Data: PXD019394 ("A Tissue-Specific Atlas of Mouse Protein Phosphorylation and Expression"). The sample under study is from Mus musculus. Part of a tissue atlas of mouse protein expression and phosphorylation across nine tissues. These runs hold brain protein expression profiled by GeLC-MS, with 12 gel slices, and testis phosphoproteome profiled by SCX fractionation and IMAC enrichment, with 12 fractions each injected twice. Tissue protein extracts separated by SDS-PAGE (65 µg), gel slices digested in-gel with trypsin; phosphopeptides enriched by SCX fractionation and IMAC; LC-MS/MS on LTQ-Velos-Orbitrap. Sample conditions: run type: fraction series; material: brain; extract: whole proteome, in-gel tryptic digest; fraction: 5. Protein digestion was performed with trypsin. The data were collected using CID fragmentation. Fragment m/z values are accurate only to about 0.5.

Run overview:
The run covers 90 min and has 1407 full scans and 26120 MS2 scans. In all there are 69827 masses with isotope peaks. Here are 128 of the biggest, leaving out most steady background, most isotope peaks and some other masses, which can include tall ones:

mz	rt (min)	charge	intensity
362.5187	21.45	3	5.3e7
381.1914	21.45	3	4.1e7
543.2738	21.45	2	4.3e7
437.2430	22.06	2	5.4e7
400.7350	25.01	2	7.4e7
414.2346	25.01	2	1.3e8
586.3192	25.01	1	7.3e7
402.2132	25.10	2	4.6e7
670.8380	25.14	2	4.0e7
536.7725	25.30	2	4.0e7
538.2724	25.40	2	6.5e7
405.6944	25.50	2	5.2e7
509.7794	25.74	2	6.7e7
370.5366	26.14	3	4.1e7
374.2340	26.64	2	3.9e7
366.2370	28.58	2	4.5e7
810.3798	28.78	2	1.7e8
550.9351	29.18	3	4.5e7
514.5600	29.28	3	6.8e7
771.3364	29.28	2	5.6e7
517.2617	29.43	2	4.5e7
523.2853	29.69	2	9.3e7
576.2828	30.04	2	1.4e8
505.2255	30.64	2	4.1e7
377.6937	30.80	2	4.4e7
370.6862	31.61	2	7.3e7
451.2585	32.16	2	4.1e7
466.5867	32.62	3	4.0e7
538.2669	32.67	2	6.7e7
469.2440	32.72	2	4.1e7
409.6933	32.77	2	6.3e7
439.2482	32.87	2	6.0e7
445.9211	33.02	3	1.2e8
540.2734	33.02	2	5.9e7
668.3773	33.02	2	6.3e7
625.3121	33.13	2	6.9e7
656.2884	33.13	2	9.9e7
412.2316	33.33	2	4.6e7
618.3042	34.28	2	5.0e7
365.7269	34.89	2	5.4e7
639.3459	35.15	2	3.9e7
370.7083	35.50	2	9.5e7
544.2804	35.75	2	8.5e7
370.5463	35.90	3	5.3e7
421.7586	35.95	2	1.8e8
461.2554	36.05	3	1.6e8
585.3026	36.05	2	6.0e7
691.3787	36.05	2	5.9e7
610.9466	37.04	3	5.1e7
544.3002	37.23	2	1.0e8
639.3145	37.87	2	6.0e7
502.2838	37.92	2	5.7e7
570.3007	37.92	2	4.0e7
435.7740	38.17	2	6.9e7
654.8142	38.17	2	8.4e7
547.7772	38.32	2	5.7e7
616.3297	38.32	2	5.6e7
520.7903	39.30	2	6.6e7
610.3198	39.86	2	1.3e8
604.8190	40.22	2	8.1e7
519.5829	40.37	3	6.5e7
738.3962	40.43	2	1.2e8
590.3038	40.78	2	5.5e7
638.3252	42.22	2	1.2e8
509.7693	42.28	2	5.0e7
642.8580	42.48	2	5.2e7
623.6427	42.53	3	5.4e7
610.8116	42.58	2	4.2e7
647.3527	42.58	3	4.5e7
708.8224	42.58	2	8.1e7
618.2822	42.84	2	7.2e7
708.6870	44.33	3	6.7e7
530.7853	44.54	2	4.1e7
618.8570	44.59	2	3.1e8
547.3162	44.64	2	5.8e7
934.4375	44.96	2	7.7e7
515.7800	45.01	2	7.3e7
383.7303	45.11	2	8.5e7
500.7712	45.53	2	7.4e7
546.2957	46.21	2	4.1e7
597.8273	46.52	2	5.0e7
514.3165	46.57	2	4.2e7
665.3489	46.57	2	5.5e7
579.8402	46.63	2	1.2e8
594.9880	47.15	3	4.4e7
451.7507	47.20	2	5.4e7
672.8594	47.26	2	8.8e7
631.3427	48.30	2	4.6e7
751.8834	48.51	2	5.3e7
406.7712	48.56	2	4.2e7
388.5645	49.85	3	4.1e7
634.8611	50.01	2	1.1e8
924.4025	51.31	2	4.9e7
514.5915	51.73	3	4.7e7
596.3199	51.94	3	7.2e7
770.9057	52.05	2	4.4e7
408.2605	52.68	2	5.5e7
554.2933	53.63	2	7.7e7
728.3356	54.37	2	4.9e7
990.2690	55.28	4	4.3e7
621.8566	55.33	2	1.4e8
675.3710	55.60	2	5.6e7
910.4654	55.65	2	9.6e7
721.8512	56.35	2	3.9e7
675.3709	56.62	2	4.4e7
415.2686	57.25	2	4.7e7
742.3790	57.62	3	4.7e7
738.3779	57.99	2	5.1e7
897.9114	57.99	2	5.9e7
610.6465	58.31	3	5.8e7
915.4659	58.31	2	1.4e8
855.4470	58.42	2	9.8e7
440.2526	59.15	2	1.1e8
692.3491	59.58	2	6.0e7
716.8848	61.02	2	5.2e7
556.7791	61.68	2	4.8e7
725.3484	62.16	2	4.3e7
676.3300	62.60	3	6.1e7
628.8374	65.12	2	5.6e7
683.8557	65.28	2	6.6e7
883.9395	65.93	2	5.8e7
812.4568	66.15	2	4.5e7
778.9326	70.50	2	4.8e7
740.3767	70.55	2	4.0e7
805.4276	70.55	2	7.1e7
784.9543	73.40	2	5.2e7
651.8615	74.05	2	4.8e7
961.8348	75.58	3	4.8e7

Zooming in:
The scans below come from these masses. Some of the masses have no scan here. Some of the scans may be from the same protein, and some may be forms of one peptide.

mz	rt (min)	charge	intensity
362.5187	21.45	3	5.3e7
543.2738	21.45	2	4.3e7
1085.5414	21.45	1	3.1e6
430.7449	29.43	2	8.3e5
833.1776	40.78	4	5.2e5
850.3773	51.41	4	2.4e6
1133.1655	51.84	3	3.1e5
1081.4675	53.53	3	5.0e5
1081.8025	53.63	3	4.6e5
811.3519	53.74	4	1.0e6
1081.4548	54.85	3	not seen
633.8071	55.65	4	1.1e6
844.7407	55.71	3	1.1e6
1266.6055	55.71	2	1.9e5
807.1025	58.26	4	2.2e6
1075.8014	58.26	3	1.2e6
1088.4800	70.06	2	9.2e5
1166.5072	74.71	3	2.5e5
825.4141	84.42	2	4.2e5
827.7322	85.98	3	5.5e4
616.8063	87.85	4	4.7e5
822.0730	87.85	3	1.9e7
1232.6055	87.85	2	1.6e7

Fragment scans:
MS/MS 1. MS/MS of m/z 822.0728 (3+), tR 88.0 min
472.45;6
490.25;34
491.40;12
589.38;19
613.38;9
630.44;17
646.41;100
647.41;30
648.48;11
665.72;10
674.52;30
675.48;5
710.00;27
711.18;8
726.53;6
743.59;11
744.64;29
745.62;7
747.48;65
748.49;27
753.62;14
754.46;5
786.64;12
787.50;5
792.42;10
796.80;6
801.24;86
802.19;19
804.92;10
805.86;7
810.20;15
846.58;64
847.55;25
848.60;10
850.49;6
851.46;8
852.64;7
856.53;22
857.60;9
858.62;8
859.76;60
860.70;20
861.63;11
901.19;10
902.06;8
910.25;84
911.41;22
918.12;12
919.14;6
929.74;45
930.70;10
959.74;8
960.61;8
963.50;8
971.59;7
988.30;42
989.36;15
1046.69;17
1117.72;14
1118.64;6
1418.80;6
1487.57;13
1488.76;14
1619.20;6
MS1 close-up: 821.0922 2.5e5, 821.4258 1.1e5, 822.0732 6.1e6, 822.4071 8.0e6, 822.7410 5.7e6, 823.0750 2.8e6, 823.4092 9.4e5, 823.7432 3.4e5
Top candidate: QAADMILLDDNFASIVTGVEEGR
Probability: 99%
Source protein: Sodium/potassium-transporting ATPase subunit alpha-2 (Atp1a2, Q6PIE5) (or a close relative)
Annotated peaks:
  490.25 y4
  589.38 y5
  646.41 y6
  747.48 y7
  846.58 y8
  959.74 y9
  1046.69 y10
  1117.72 y11
  804.92 y15++
  918.12 y17++
  630.44 b6
  743.59 b7
  856.53 b8
  971.59 b9
  674.52 b12++
  1418.80 b13
  710.00 b13++
  753.62 b14++
  810.20 b15++
  859.76 b16++
  910.25 b17++
  988.30 b19++
  472.45 y4-H2O
  613.38 b6-NH3
  726.53 b7-NH3
  1488.76 b14-NH3
  744.64 b14-H2O++
  801.24 b15-H2O++
  850.49 b16-H2O++
  901.19 b17-H2O++
  929.74 b18-H2O++
  491.40 y4 isotope
  647.41 y6 isotope
  748.49 y7 isotope
  847.55 y8 isotope
  857.60 b8 isotope
  1118.64 y11 isotope

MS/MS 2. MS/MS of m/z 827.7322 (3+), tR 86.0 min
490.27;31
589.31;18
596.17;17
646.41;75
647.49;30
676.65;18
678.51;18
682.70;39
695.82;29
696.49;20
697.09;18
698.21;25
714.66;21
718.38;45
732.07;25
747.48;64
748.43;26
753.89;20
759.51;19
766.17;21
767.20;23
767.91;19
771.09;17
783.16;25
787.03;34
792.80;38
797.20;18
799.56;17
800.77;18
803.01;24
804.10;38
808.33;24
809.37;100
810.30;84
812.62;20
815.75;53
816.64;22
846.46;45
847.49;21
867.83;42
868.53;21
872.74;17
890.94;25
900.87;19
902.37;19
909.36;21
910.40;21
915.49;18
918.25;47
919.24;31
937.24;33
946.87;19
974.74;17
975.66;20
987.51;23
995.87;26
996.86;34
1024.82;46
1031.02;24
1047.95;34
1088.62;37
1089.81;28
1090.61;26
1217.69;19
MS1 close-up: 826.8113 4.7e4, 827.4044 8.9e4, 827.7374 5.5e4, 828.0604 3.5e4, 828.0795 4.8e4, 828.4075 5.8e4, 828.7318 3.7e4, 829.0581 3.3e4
Against scan 1, the neutral mass is about 16.98 Da heavier. The peaks in common include scan 1's y4, y5, y7 and y8. Shifted by that mass, divided by the ion's charge: scan 1's b12++ to 682.70, b13++ to 718.38, b16++ to 867.83, b19++ to 996.86.
Top candidate: QAADM[Oxidation]ILLDDN[Deamidated]FASIVTGVEEGR
Probability: 80%
Source protein: Sodium/potassium-transporting ATPase subunit alpha-2 (Atp1a2, Q6PIE5) (or a close relative), if the peptide is right
Annotated peaks:
  490.27 y4
  589.31 y5
  747.48 y7
  846.46 y8
  759.51 b7
  987.51 b9
  1217.69 b11
  682.70 b12++
  718.38 b13++
  867.83 b16++
  996.86 b19++
  646.41 y6 or b6
  748.43 y7 isotope
  847.49 y8 isotope

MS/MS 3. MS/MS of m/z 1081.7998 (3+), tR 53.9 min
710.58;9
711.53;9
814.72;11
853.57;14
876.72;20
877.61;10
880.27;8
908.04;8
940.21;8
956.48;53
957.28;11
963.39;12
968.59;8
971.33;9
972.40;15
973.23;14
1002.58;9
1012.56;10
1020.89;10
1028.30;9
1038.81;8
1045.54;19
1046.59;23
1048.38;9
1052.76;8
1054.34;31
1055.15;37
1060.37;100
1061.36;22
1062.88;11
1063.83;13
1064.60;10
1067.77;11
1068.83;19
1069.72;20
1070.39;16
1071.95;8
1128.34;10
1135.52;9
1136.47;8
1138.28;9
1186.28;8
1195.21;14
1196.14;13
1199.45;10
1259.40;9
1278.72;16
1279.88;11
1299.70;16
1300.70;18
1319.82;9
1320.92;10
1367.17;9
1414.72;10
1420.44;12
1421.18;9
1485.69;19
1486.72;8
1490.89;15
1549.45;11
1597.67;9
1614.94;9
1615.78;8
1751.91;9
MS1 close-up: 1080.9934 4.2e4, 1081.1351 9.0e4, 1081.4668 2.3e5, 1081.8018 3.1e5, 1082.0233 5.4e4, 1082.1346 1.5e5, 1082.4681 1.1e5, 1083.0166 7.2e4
Top candidate: MTVAHM[Oxidation]WFDN[Deamidated]QIHEADTTEDQSGATFDK at M+1
Probability: 65%
Alternatives: MTVAHM[Oxidation]WFDNQ[Deamidated]IHEADTTEDQSGATFDK at M+1, probability 20%
Source protein: Sodium/potassium-transporting ATPase subunit alpha-2 (Atp1a2, Q6PIE5)
Annotated peaks for the first candidate:
  853.57 y8
  968.59 y9
  1299.70 y12
  1414.72 y13
  1485.69 y14
  1614.94 y15
  1751.91 y16
  876.72 y16++
  1054.34 y19++
  1278.72 y22++
  1135.52 b9
  972.40 b16++
  1138.28 b19++
  1367.17 b24++
  1002.58 b8-H2O
  1136.47 b9 isotope
  1486.72 y14 isotope
  1615.78 y15 isotope

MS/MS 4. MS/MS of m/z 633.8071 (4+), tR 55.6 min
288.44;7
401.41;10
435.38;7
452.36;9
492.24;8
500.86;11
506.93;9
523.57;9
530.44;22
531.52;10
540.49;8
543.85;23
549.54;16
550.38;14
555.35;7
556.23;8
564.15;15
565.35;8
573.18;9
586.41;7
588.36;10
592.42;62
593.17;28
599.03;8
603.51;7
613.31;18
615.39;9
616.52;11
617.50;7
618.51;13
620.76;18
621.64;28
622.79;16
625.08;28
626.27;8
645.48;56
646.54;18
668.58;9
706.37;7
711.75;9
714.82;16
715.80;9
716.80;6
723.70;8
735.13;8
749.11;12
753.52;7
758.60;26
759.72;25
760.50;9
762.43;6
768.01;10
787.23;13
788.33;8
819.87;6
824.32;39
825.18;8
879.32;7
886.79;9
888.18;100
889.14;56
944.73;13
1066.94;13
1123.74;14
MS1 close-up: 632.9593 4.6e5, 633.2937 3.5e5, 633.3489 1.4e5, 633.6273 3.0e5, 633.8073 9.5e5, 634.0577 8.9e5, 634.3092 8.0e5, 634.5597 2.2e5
Top candidate: AC[Carbamidomethyl]VVHGSDLKDM[Oxidation]TSEQLDEILR
Probability: 99%
Source protein: Sodium/potassium-transporting ATPase subunit alpha-2 (Atp1a2, Q6PIE5)
Annotated peaks:
  288.44 y2
  401.41 y3
  530.44 y4
  645.48 y5
  758.60 y6
  886.79 y7
  735.13 y19+++
  768.01 y20+++
  506.93 b14+++
  824.32 b15++
  888.18 b16++
  944.73 b17++
  1066.94 b19++
  531.52 y4 isotope
  646.54 y5 isotope

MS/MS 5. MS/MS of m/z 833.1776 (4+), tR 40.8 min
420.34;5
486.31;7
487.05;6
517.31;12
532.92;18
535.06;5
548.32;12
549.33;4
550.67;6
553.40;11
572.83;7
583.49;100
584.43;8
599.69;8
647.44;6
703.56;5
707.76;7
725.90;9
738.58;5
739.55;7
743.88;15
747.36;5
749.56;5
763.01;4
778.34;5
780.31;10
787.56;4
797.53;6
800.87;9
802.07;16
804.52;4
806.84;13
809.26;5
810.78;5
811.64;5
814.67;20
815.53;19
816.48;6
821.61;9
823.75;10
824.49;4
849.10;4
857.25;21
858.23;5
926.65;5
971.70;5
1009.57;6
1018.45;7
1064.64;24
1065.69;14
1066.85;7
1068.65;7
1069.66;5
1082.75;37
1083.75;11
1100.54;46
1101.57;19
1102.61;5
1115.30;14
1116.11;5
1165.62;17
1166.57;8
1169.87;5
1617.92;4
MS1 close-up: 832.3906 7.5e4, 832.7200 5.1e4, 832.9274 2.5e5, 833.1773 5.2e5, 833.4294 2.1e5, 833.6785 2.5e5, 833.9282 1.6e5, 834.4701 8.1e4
Top candidate: unknown

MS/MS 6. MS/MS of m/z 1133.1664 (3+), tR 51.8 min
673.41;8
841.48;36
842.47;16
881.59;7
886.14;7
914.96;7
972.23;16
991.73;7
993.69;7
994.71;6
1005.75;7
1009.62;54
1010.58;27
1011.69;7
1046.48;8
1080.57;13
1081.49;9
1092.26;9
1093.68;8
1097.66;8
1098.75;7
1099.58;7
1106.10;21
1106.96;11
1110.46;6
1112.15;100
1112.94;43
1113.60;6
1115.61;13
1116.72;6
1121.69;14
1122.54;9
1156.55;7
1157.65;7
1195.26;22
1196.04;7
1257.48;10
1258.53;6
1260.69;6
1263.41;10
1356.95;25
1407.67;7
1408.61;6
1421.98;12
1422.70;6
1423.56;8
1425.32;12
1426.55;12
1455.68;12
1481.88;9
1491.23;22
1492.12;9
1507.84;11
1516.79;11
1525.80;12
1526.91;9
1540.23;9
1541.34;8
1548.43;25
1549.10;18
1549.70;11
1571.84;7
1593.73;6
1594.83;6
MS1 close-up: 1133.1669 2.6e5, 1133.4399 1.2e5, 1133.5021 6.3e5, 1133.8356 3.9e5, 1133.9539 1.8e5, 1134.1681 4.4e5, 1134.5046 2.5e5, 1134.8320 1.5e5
Top candidate: M[Oxidation]TVAHMWFDNQIHEADTTEDQSGATFDKR
Probability: 75%
Alternatives: MTVAHM[Oxidation]WFDNQIHEADTTEDQSGATFDKR, probability 15%
The doubt is over which residue is modified.
Source protein: Sodium/potassium-transporting ATPase subunit alpha-2 (Atp1a2, Q6PIE5)
Annotated peaks for the first candidate:
  881.59 y8
  1009.62 y9
  1455.68 y13
  886.14 y16++
  1263.41 y22++
  1421.98 y24++
  1525.80 y26++
  972.23 b16++
  1195.26 b20++
  1548.43 b27++
  1516.79 y26-H2O++
  1010.58 y9 isotope

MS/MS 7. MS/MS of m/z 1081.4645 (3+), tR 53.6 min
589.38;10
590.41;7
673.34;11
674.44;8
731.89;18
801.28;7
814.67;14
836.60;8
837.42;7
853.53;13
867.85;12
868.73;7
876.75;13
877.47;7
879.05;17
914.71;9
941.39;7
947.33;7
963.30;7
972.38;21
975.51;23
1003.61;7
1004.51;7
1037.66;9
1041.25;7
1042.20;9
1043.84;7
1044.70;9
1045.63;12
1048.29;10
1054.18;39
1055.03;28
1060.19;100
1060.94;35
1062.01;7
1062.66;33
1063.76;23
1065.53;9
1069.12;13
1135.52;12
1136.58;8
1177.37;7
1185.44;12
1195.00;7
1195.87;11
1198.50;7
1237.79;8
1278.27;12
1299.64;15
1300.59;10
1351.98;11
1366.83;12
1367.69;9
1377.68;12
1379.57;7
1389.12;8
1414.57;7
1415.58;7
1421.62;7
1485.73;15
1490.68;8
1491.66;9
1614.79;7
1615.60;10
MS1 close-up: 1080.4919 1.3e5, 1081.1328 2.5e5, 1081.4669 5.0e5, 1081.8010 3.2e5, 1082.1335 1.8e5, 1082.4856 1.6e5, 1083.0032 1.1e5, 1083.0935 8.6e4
Top candidate: MTVAHM[Oxidation]WFDNQIHEADTTEDQSGATFDK at M+1
Probability: 35%
Alternatives: MTVAHM[Oxidation]WFDN[Deamidated]QIHEADTTEDQSGATFDK, probability 25%; M[Oxidation]TVAHMWFDNQIHEADTTEDQSGATFDK at M+1, probability 20%; MTVAHM[Oxidation]WFDNQ[Deamidated]IHEADTTEDQSGATFDK, probability 10%
Source protein: Sodium/potassium-transporting ATPase subunit alpha-2 (Atp1a2, Q6PIE5)
Annotated peaks for the first candidate:
  853.53 y8
  1198.50 y11
  1299.64 y12
  1414.57 y13
  1485.73 y14
  1614.79 y15
  876.75 y16++
  1054.18 y19++
  1185.44 y21++
  1278.27 y22++
  1351.98 y23++
  947.33 y24+++
  1037.66 y27+++
  1135.52 b9
  1377.68 b11
  814.67 b13++
  879.05 b14++
  914.71 b15++
  972.38 b16++
  1195.00 b20++
  1366.83 b24++
  1136.58 b9 isotope
  1300.59 y12 isotope
  1415.58 y13 isotope

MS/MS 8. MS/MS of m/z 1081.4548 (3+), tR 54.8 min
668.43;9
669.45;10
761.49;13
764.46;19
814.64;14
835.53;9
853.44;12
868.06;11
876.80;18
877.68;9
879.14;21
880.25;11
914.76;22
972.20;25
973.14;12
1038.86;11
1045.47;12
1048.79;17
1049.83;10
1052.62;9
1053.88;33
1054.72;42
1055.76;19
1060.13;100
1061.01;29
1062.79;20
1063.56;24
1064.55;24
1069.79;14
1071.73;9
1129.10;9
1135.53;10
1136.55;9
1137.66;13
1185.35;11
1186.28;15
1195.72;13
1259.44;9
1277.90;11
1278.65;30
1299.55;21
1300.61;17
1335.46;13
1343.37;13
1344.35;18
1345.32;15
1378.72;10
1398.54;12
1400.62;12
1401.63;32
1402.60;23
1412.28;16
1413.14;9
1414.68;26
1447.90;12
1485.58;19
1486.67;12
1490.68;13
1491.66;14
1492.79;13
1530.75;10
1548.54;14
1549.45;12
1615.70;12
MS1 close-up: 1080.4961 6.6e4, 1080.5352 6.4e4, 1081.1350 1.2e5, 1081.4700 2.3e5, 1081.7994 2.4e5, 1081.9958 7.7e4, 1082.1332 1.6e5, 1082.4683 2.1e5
Top candidate: M[Oxidation]TVAHMWFDN[Deamidated]QIHEADTTEDQSGATFDK
Probability: 35%
Alternatives: M[Oxidation]TVAHMWFDNQ[Deamidated]IHEADTTEDQSGATFDK, probability 20%; MTVAHM[Oxidation]WFDN[Deamidated]QIHEADTTEDQSGATFDK, probability 10%
The doubt is over which residue is modified.
Source protein: Sodium/potassium-transporting ATPase subunit alpha-2 (Atp1a2, Q6PIE5), if the peptide is right
Annotated peaks for the first candidate:
  853.44 y8
  1299.55 y12
  1414.68 y13
  1485.58 y14
  1054.72 y19++
  1185.35 y21++
  1278.65 y22++
  1344.35 y23++
  1135.53 b9
  1378.72 b11
  1491.66 b12
  1195.72 b20++
  1259.44 b21++
  1548.54 b27++ or y27++
  1136.55 b9 isotope
  1300.61 y12 isotope
  1486.67 y14 isotope
  1492.79 b12 isotope

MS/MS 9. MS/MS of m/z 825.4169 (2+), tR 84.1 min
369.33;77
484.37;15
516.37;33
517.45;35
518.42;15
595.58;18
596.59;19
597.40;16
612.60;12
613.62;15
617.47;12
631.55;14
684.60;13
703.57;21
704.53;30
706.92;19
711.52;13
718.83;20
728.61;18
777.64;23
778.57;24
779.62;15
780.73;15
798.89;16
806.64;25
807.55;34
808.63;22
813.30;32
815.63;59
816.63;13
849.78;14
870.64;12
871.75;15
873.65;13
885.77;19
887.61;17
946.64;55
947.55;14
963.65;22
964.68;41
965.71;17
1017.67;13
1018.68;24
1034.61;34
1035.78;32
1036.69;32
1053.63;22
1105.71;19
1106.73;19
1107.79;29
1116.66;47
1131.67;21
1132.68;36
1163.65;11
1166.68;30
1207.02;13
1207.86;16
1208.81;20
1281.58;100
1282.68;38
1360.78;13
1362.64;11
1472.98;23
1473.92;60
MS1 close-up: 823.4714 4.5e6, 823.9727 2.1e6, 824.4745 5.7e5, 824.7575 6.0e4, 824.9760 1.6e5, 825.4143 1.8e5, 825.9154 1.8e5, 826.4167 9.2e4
Top candidate: LC[Propionamide]FVGLMSMIDPPR
Probability: 75%
Source protein: Sodium/potassium-transporting ATPase subunit alpha-2 (Atp1a2, Q6PIE5) (or a close relative), if the peptide is right
Annotated peaks:
  369.33 y3
  484.37 y4
  728.61 y6
  815.63 y7
  946.64 y8
  1116.66 y10
  1362.64 y12
  704.53 b6
  1053.63 b9
  1166.68 b10
  1281.58 b11
  711.52 y6-NH3
  516.37 b4-H2O
  1360.78 b12-H2O
  947.55 y8 isotope
  1282.68 b11 isotope

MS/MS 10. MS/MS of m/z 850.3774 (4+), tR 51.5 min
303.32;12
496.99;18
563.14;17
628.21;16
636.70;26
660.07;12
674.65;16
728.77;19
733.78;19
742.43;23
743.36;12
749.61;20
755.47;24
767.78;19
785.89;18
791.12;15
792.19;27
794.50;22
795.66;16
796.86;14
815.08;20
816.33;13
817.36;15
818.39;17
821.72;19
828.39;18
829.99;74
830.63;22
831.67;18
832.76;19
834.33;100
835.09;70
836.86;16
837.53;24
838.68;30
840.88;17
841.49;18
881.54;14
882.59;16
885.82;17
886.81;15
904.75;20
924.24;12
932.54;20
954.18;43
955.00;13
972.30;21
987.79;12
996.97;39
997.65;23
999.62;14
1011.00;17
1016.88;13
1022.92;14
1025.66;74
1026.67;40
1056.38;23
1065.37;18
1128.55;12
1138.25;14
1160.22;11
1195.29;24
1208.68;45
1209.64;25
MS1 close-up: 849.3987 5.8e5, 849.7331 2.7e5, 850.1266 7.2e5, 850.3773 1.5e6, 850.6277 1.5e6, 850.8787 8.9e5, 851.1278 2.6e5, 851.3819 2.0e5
Top candidate: MTVAHM[Oxidation]WFDN[Deamidated]QIHEADTTEDQSGATFDKR
Probability: 40%
Alternatives: M[Oxidation]TVAHMWFDN[Deamidated]QIHEADTTEDQSGATFDKR, probability 25%; M[Oxidation]TVAHMWFDNQIHEADTTEDQSGATFDKR at M+1, probability 20%; M[Oxidation]TVAHMWFDNQ[Deamidated]IHEADTTEDQSGATFDKR, probability 10%
Source protein: Sodium/potassium-transporting ATPase subunit alpha-2 (Atp1a2, Q6PIE5)
Annotated peaks for the first candidate:
  303.32 y2
  794.50 y7
  881.54 y8
  785.89 y14++
  821.72 y15++
  885.82 y16++
  1011.00 y18++
  1056.38 y27+++
  815.08 b13++
  972.30 b16++
  1022.92 b17++
  1138.25 b19++
  954.18 y17++ or y24+++

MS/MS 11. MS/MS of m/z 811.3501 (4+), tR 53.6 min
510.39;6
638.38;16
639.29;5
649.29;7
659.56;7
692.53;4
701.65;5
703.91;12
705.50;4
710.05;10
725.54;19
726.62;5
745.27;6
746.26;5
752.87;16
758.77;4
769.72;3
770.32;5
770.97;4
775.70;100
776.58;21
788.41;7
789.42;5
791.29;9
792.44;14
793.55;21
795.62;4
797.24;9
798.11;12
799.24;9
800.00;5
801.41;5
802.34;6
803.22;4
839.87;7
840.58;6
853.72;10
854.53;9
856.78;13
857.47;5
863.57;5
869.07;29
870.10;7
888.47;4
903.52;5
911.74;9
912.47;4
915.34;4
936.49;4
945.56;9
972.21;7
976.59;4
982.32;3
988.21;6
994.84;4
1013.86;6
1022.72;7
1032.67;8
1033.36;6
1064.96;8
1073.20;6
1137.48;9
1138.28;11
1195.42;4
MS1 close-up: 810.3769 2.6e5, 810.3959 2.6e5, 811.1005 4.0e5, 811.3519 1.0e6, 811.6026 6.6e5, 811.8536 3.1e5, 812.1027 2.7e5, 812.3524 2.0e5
Top candidate: MTVAHM[Oxidation]WFDN[Deamidated]QIHEADTTEDQSGATFDK
Probability: 30%
Alternatives: M[Oxidation]TVAHMWFDN[Deamidated]QIHEADTTEDQSGATFDK, probability 20%; MTVAHM[Oxidation]WFDNQIHEADTTEDQSGATFDK at M+1, probability 20%; MTVAHM[Oxidation]WFDNQ[Deamidated]IHEADTTEDQSGATFDK, probability 10%
Source protein: Sodium/potassium-transporting ATPase subunit alpha-2 (Atp1a2, Q6PIE5)
Annotated peaks for the first candidate:
  510.39 y4
  638.38 y6
  725.54 y7
  853.72 y8
  1138.28 b19++
  945.56 b25+++
  639.29 y6 isotope
  726.62 y7 isotope

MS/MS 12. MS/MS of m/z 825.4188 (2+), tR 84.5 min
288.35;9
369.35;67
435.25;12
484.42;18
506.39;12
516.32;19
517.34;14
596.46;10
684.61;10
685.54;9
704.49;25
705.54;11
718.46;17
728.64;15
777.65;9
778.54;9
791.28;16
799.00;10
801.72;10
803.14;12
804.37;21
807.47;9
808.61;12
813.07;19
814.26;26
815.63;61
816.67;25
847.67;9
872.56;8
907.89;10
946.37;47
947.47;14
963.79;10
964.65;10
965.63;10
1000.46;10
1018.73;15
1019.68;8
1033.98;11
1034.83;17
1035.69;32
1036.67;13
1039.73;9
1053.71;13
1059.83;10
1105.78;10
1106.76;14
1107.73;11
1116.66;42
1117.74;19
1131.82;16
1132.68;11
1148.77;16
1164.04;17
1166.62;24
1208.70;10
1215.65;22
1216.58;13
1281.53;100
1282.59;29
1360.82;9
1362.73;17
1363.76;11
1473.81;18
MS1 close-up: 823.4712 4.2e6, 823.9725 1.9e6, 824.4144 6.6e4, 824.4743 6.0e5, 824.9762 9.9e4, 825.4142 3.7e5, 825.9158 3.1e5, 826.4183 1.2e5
Top candidate: LC[Propionamide]FVGLMSMIDPPR
Probability: 75%
Source protein: Sodium/potassium-transporting ATPase subunit alpha-2 (Atp1a2, Q6PIE5) (or a close relative), if the peptide is right
Annotated peaks:
  369.35 y3
  484.42 y4
  815.63 y7
  946.37 y8
  1116.66 y10
  1215.65 y11
  1362.73 y12
  288.35 b2
  435.25 b3
  704.49 b6
  1053.71 b9
  1166.62 b10
  1281.53 b11
  516.32 b4-H2O
  506.39 a4
  807.47 a7
  705.54 b6 isotope
  947.47 y8 isotope
  1117.74 y10 isotope
  1216.58 y11 isotope
  1282.59 b11 isotope
  1363.76 y12 isotope

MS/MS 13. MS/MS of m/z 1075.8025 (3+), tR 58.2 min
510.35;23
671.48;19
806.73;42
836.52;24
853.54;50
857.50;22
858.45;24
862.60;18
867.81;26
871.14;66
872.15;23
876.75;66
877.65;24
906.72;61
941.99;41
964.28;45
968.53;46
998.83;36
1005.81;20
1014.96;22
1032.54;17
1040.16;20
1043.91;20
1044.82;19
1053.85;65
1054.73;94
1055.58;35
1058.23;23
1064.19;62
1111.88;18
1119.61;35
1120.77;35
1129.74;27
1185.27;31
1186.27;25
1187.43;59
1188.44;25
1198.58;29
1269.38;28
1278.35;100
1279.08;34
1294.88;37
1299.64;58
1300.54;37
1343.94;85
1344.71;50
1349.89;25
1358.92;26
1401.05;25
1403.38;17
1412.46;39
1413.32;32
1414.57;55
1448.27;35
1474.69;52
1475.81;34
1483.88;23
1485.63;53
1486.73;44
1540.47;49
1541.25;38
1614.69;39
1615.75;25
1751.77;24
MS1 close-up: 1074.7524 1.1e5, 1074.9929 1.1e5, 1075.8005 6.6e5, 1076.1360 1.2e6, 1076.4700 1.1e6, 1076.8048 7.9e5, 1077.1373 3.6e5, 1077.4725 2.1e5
Top candidate: MTVAHMWFDNQIHEADTTEDQSGATFDK
Probability: 99%
Source protein: Sodium/potassium-transporting ATPase subunit alpha-2 (Atp1a2, Q6PIE5)
Annotated peaks:
  510.35 y4
  853.54 y8
  968.53 y9
  1198.58 y11
  1299.64 y12
  1414.57 y13
  1485.63 y14
  1614.69 y15
  1751.77 y16
  876.75 y16++
  1053.85 y19++
  1111.88 y20++
  1185.27 y21++
  1278.35 y22++
  1343.94 y23++
  1412.46 y24++
  941.99 y24+++
  998.83 y26+++
  1032.54 y27+++
  857.50 b7
  1119.61 b9
  1474.69 b12
  871.14 b14++
  906.72 b15++
  964.28 b16++
  1129.74 b19++
  1187.43 b20++
  1294.88 b22++
  1358.92 b24++
  1540.47 b27++
  1300.54 y12 isotope
  1475.81 b12 isotope
  1486.73 y14 isotope
  1615.75 y15 isotope

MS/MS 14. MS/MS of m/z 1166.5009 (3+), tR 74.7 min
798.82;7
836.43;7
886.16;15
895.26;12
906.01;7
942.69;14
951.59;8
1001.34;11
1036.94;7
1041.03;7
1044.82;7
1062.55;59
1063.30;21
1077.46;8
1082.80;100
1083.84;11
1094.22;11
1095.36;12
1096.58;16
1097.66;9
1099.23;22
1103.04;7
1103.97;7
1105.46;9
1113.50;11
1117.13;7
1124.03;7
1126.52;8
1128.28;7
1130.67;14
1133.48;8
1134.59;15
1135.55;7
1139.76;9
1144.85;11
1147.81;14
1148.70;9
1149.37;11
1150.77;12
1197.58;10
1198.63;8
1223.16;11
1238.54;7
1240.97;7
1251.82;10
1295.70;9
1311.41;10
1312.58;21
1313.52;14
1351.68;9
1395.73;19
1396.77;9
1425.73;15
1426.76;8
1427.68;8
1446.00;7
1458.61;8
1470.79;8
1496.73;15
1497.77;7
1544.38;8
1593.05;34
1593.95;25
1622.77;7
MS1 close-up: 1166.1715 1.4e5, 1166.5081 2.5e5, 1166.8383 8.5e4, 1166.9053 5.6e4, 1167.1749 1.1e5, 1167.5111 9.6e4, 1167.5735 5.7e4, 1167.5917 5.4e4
Top candidate: SPQ[Deamidated]PPAEEDEDDFDDTLVAIDTYNC[Carbamidomethyl]DLHFK
Probability: 45%
Alternatives: SPQPPAEEDEDDFDDTLVAIDTYNC[Carbamidomethyl]DLHFK at M+1, probability 10%; SPQPPAEEDEDDFDDTLVAIDTYN[Deamidated]C[Carbamidomethyl]DLHFK, probability 10%
Source protein: Heterogeneous nuclear ribonucleoprotein U-like protein 1 (Hnrnpul1, Q8VDM6), if the peptide is right
Annotated peaks for the first candidate:
  1096.58 y8
  1197.58 y9
  1312.58 y10
  1425.73 y11
  1496.73 y12
  1094.22 y18++
  1395.73 y23++
  1544.38 y26++
  1593.05 y27++
  1062.55 y27+++
  1105.46 y28+++
  1311.41 b12
  1458.61 b13
  895.26 b16++
  1001.34 b18++
  1036.94 b19++
  1097.66 y8 isotope
  1198.63 y9 isotope
  1313.52 y10 isotope
  1426.76 y11 isotope
  1497.77 y12 isotope

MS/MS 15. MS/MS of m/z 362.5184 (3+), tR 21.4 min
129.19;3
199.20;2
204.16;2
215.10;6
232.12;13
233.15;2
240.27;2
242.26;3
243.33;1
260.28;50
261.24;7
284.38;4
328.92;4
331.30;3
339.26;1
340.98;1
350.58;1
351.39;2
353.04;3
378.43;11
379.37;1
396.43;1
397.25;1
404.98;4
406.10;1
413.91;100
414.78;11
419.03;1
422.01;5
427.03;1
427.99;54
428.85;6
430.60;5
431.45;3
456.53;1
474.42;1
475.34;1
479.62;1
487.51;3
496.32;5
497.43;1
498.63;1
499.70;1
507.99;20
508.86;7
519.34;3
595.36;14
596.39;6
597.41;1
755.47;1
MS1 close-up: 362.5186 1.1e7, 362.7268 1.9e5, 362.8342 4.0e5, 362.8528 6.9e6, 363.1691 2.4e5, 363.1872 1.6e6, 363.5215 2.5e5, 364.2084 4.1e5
Top candidate: AC[Carbamidomethyl]VVHGSDLK
Probability: 99%
Source protein: Sodium/potassium-transporting ATPase subunit alpha-2 (Atp1a2, Q6PIE5) (or a close relative)
Annotated peaks:
  260.28 y2
  519.34 y5
  328.92 y6++
  378.43 y7++
  427.99 y8++
  507.99 y9++
  232.12 b2
  331.30 b3
  284.38 b5++
  413.91 b8++
  129.19 y1-H2O
  242.26 y2-H2O

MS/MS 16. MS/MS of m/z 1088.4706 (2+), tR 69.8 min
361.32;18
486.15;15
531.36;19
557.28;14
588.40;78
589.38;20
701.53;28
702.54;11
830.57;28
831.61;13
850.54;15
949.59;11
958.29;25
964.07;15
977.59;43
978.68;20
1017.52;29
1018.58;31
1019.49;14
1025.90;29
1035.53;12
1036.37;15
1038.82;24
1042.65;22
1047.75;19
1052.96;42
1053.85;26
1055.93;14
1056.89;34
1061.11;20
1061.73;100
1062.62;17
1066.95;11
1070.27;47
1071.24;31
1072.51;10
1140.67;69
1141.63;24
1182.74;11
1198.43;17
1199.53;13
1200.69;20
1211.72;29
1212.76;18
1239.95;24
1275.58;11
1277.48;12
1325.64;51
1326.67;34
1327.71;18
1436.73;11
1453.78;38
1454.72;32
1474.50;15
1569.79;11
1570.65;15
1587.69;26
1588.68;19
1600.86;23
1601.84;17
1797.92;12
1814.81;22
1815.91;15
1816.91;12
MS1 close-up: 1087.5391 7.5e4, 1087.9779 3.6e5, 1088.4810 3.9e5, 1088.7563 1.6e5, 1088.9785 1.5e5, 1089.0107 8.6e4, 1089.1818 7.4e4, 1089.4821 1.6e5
Top candidate: EMQDAFQNAYM[Oxidation]ELGGLGER at M+1
Probability: 85%
Source protein: Sodium/potassium-transporting ATPase subunit alpha-2 (Atp1a2, Q6PIE5)
Annotated peaks:
  361.32 y3
  531.36 y5
  588.40 y6
  701.53 y7
  830.57 y8
  977.59 y9
  1140.67 y10
  1211.72 y11
  1325.64 y12
  1453.78 y13
  1600.86 y14
  958.29 y17++
  850.54 b7
  1035.53 b9
  1587.69 b13
  1814.81 b16
  1436.73 y13-NH3
  557.28 b5-H2O
  1017.52 b9-H2O
  1569.79 b13-H2O
  1570.65 b13-NH3
  1797.92 b16-NH3
  589.38 y6 isotope
  702.54 y7 isotope
  831.61 y8 isotope
  978.68 y9 isotope
  1141.63 y10 isotope
  1212.76 y11 isotope
  1326.67 y12 isotope
  1454.72 y13 isotope
  1588.68 b13 isotope
  1601.84 y14 isotope
  1815.91 b16 isotope

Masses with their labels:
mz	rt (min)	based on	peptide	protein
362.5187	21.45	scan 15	AC[Carbamidomethyl]VVHGSDLK	Atp1a2 (or a close relative)
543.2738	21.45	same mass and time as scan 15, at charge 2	AC[Carbamidomethyl]VVHGSDLK	Atp1a2 (or a close relative)
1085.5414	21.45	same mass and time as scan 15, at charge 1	AC[Carbamidomethyl]VVHGSDLK	Atp1a2 (or a close relative)
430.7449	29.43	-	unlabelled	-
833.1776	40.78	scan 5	unlabelled	-
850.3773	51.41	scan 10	MTVAHM[Oxidation]WFDN[Deamidated]QIHEADTTEDQSGATFDKR (modification uncertain)	Atp1a2
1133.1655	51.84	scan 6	M[Oxidation]TVAHMWFDNQIHEADTTEDQSGATFDKR (site uncertain)	Atp1a2
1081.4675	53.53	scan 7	MTVAHM[Oxidation]WFDNQIHEADTTEDQSGATFDK at M+1 (modification uncertain)	Atp1a2
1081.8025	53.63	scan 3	MTVAHM[Oxidation]WFDN[Deamidated]QIHEADTTEDQSGATFDK at M+1 (uncertain)	Atp1a2
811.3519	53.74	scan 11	MTVAHM[Oxidation]WFDN[Deamidated]QIHEADTTEDQSGATFDK (modification uncertain)	Atp1a2
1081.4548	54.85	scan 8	M[Oxidation]TVAHMWFDN[Deamidated]QIHEADTTEDQSGATFDK (only a guess)	Atp1a2, if the peptide is right
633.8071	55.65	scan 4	AC[Carbamidomethyl]VVHGSDLKDM[Oxidation]TSEQLDEILR	Atp1a2
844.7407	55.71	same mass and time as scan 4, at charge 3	AC[Carbamidomethyl]VVHGSDLKDM[Oxidation]TSEQLDEILR	Atp1a2
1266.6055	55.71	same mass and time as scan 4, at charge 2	AC[Carbamidomethyl]VVHGSDLKDM[Oxidation]TSEQLDEILR	Atp1a2
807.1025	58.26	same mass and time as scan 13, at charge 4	MTVAHMWFDNQIHEADTTEDQSGATFDK	Atp1a2
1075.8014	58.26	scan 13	MTVAHMWFDNQIHEADTTEDQSGATFDK	Atp1a2
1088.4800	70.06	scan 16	EMQDAFQNAYM[Oxidation]ELGGLGER at M+1	Atp1a2
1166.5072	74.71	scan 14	SPQ[Deamidated]PPAEEDEDDFDDTLVAIDTYNC[Carbamidomethyl]DLHFK (only a guess)	Hnrnpul1, if the peptide is right
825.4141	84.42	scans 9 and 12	LC[Propionamide]FVGLMSMIDPPR (uncertain)	Atp1a2 (or a close relative), if the peptide is right
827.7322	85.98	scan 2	QAADM[Oxidation]ILLDDN[Deamidated]FASIVTGVEEGR (uncertain)	Atp1a2 (or a close relative), if the peptide is right
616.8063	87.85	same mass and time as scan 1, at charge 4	QAADMILLDDNFASIVTGVEEGR	Atp1a2 (or a close relative)
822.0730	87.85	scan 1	QAADMILLDDNFASIVTGVEEGR	Atp1a2 (or a close relative)
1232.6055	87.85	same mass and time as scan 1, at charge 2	QAADMILLDDNFASIVTGVEEGR	Atp1a2 (or a close relative)

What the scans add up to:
- Scans 1, 3, 4, 6, 7, 10, 11, 13, 15 and 16: 6 peptides of Sodium/potassium-transporting ATPase subunit alpha-2 (Atp1a2, Q6PIE5). These scans cover residues 384-412, 530-548, 659-680 and 741-763 of its 1020 residues. 2 of the peptides could also come from a close relative. Scans 2, 8, 9 and 12 may belong here too.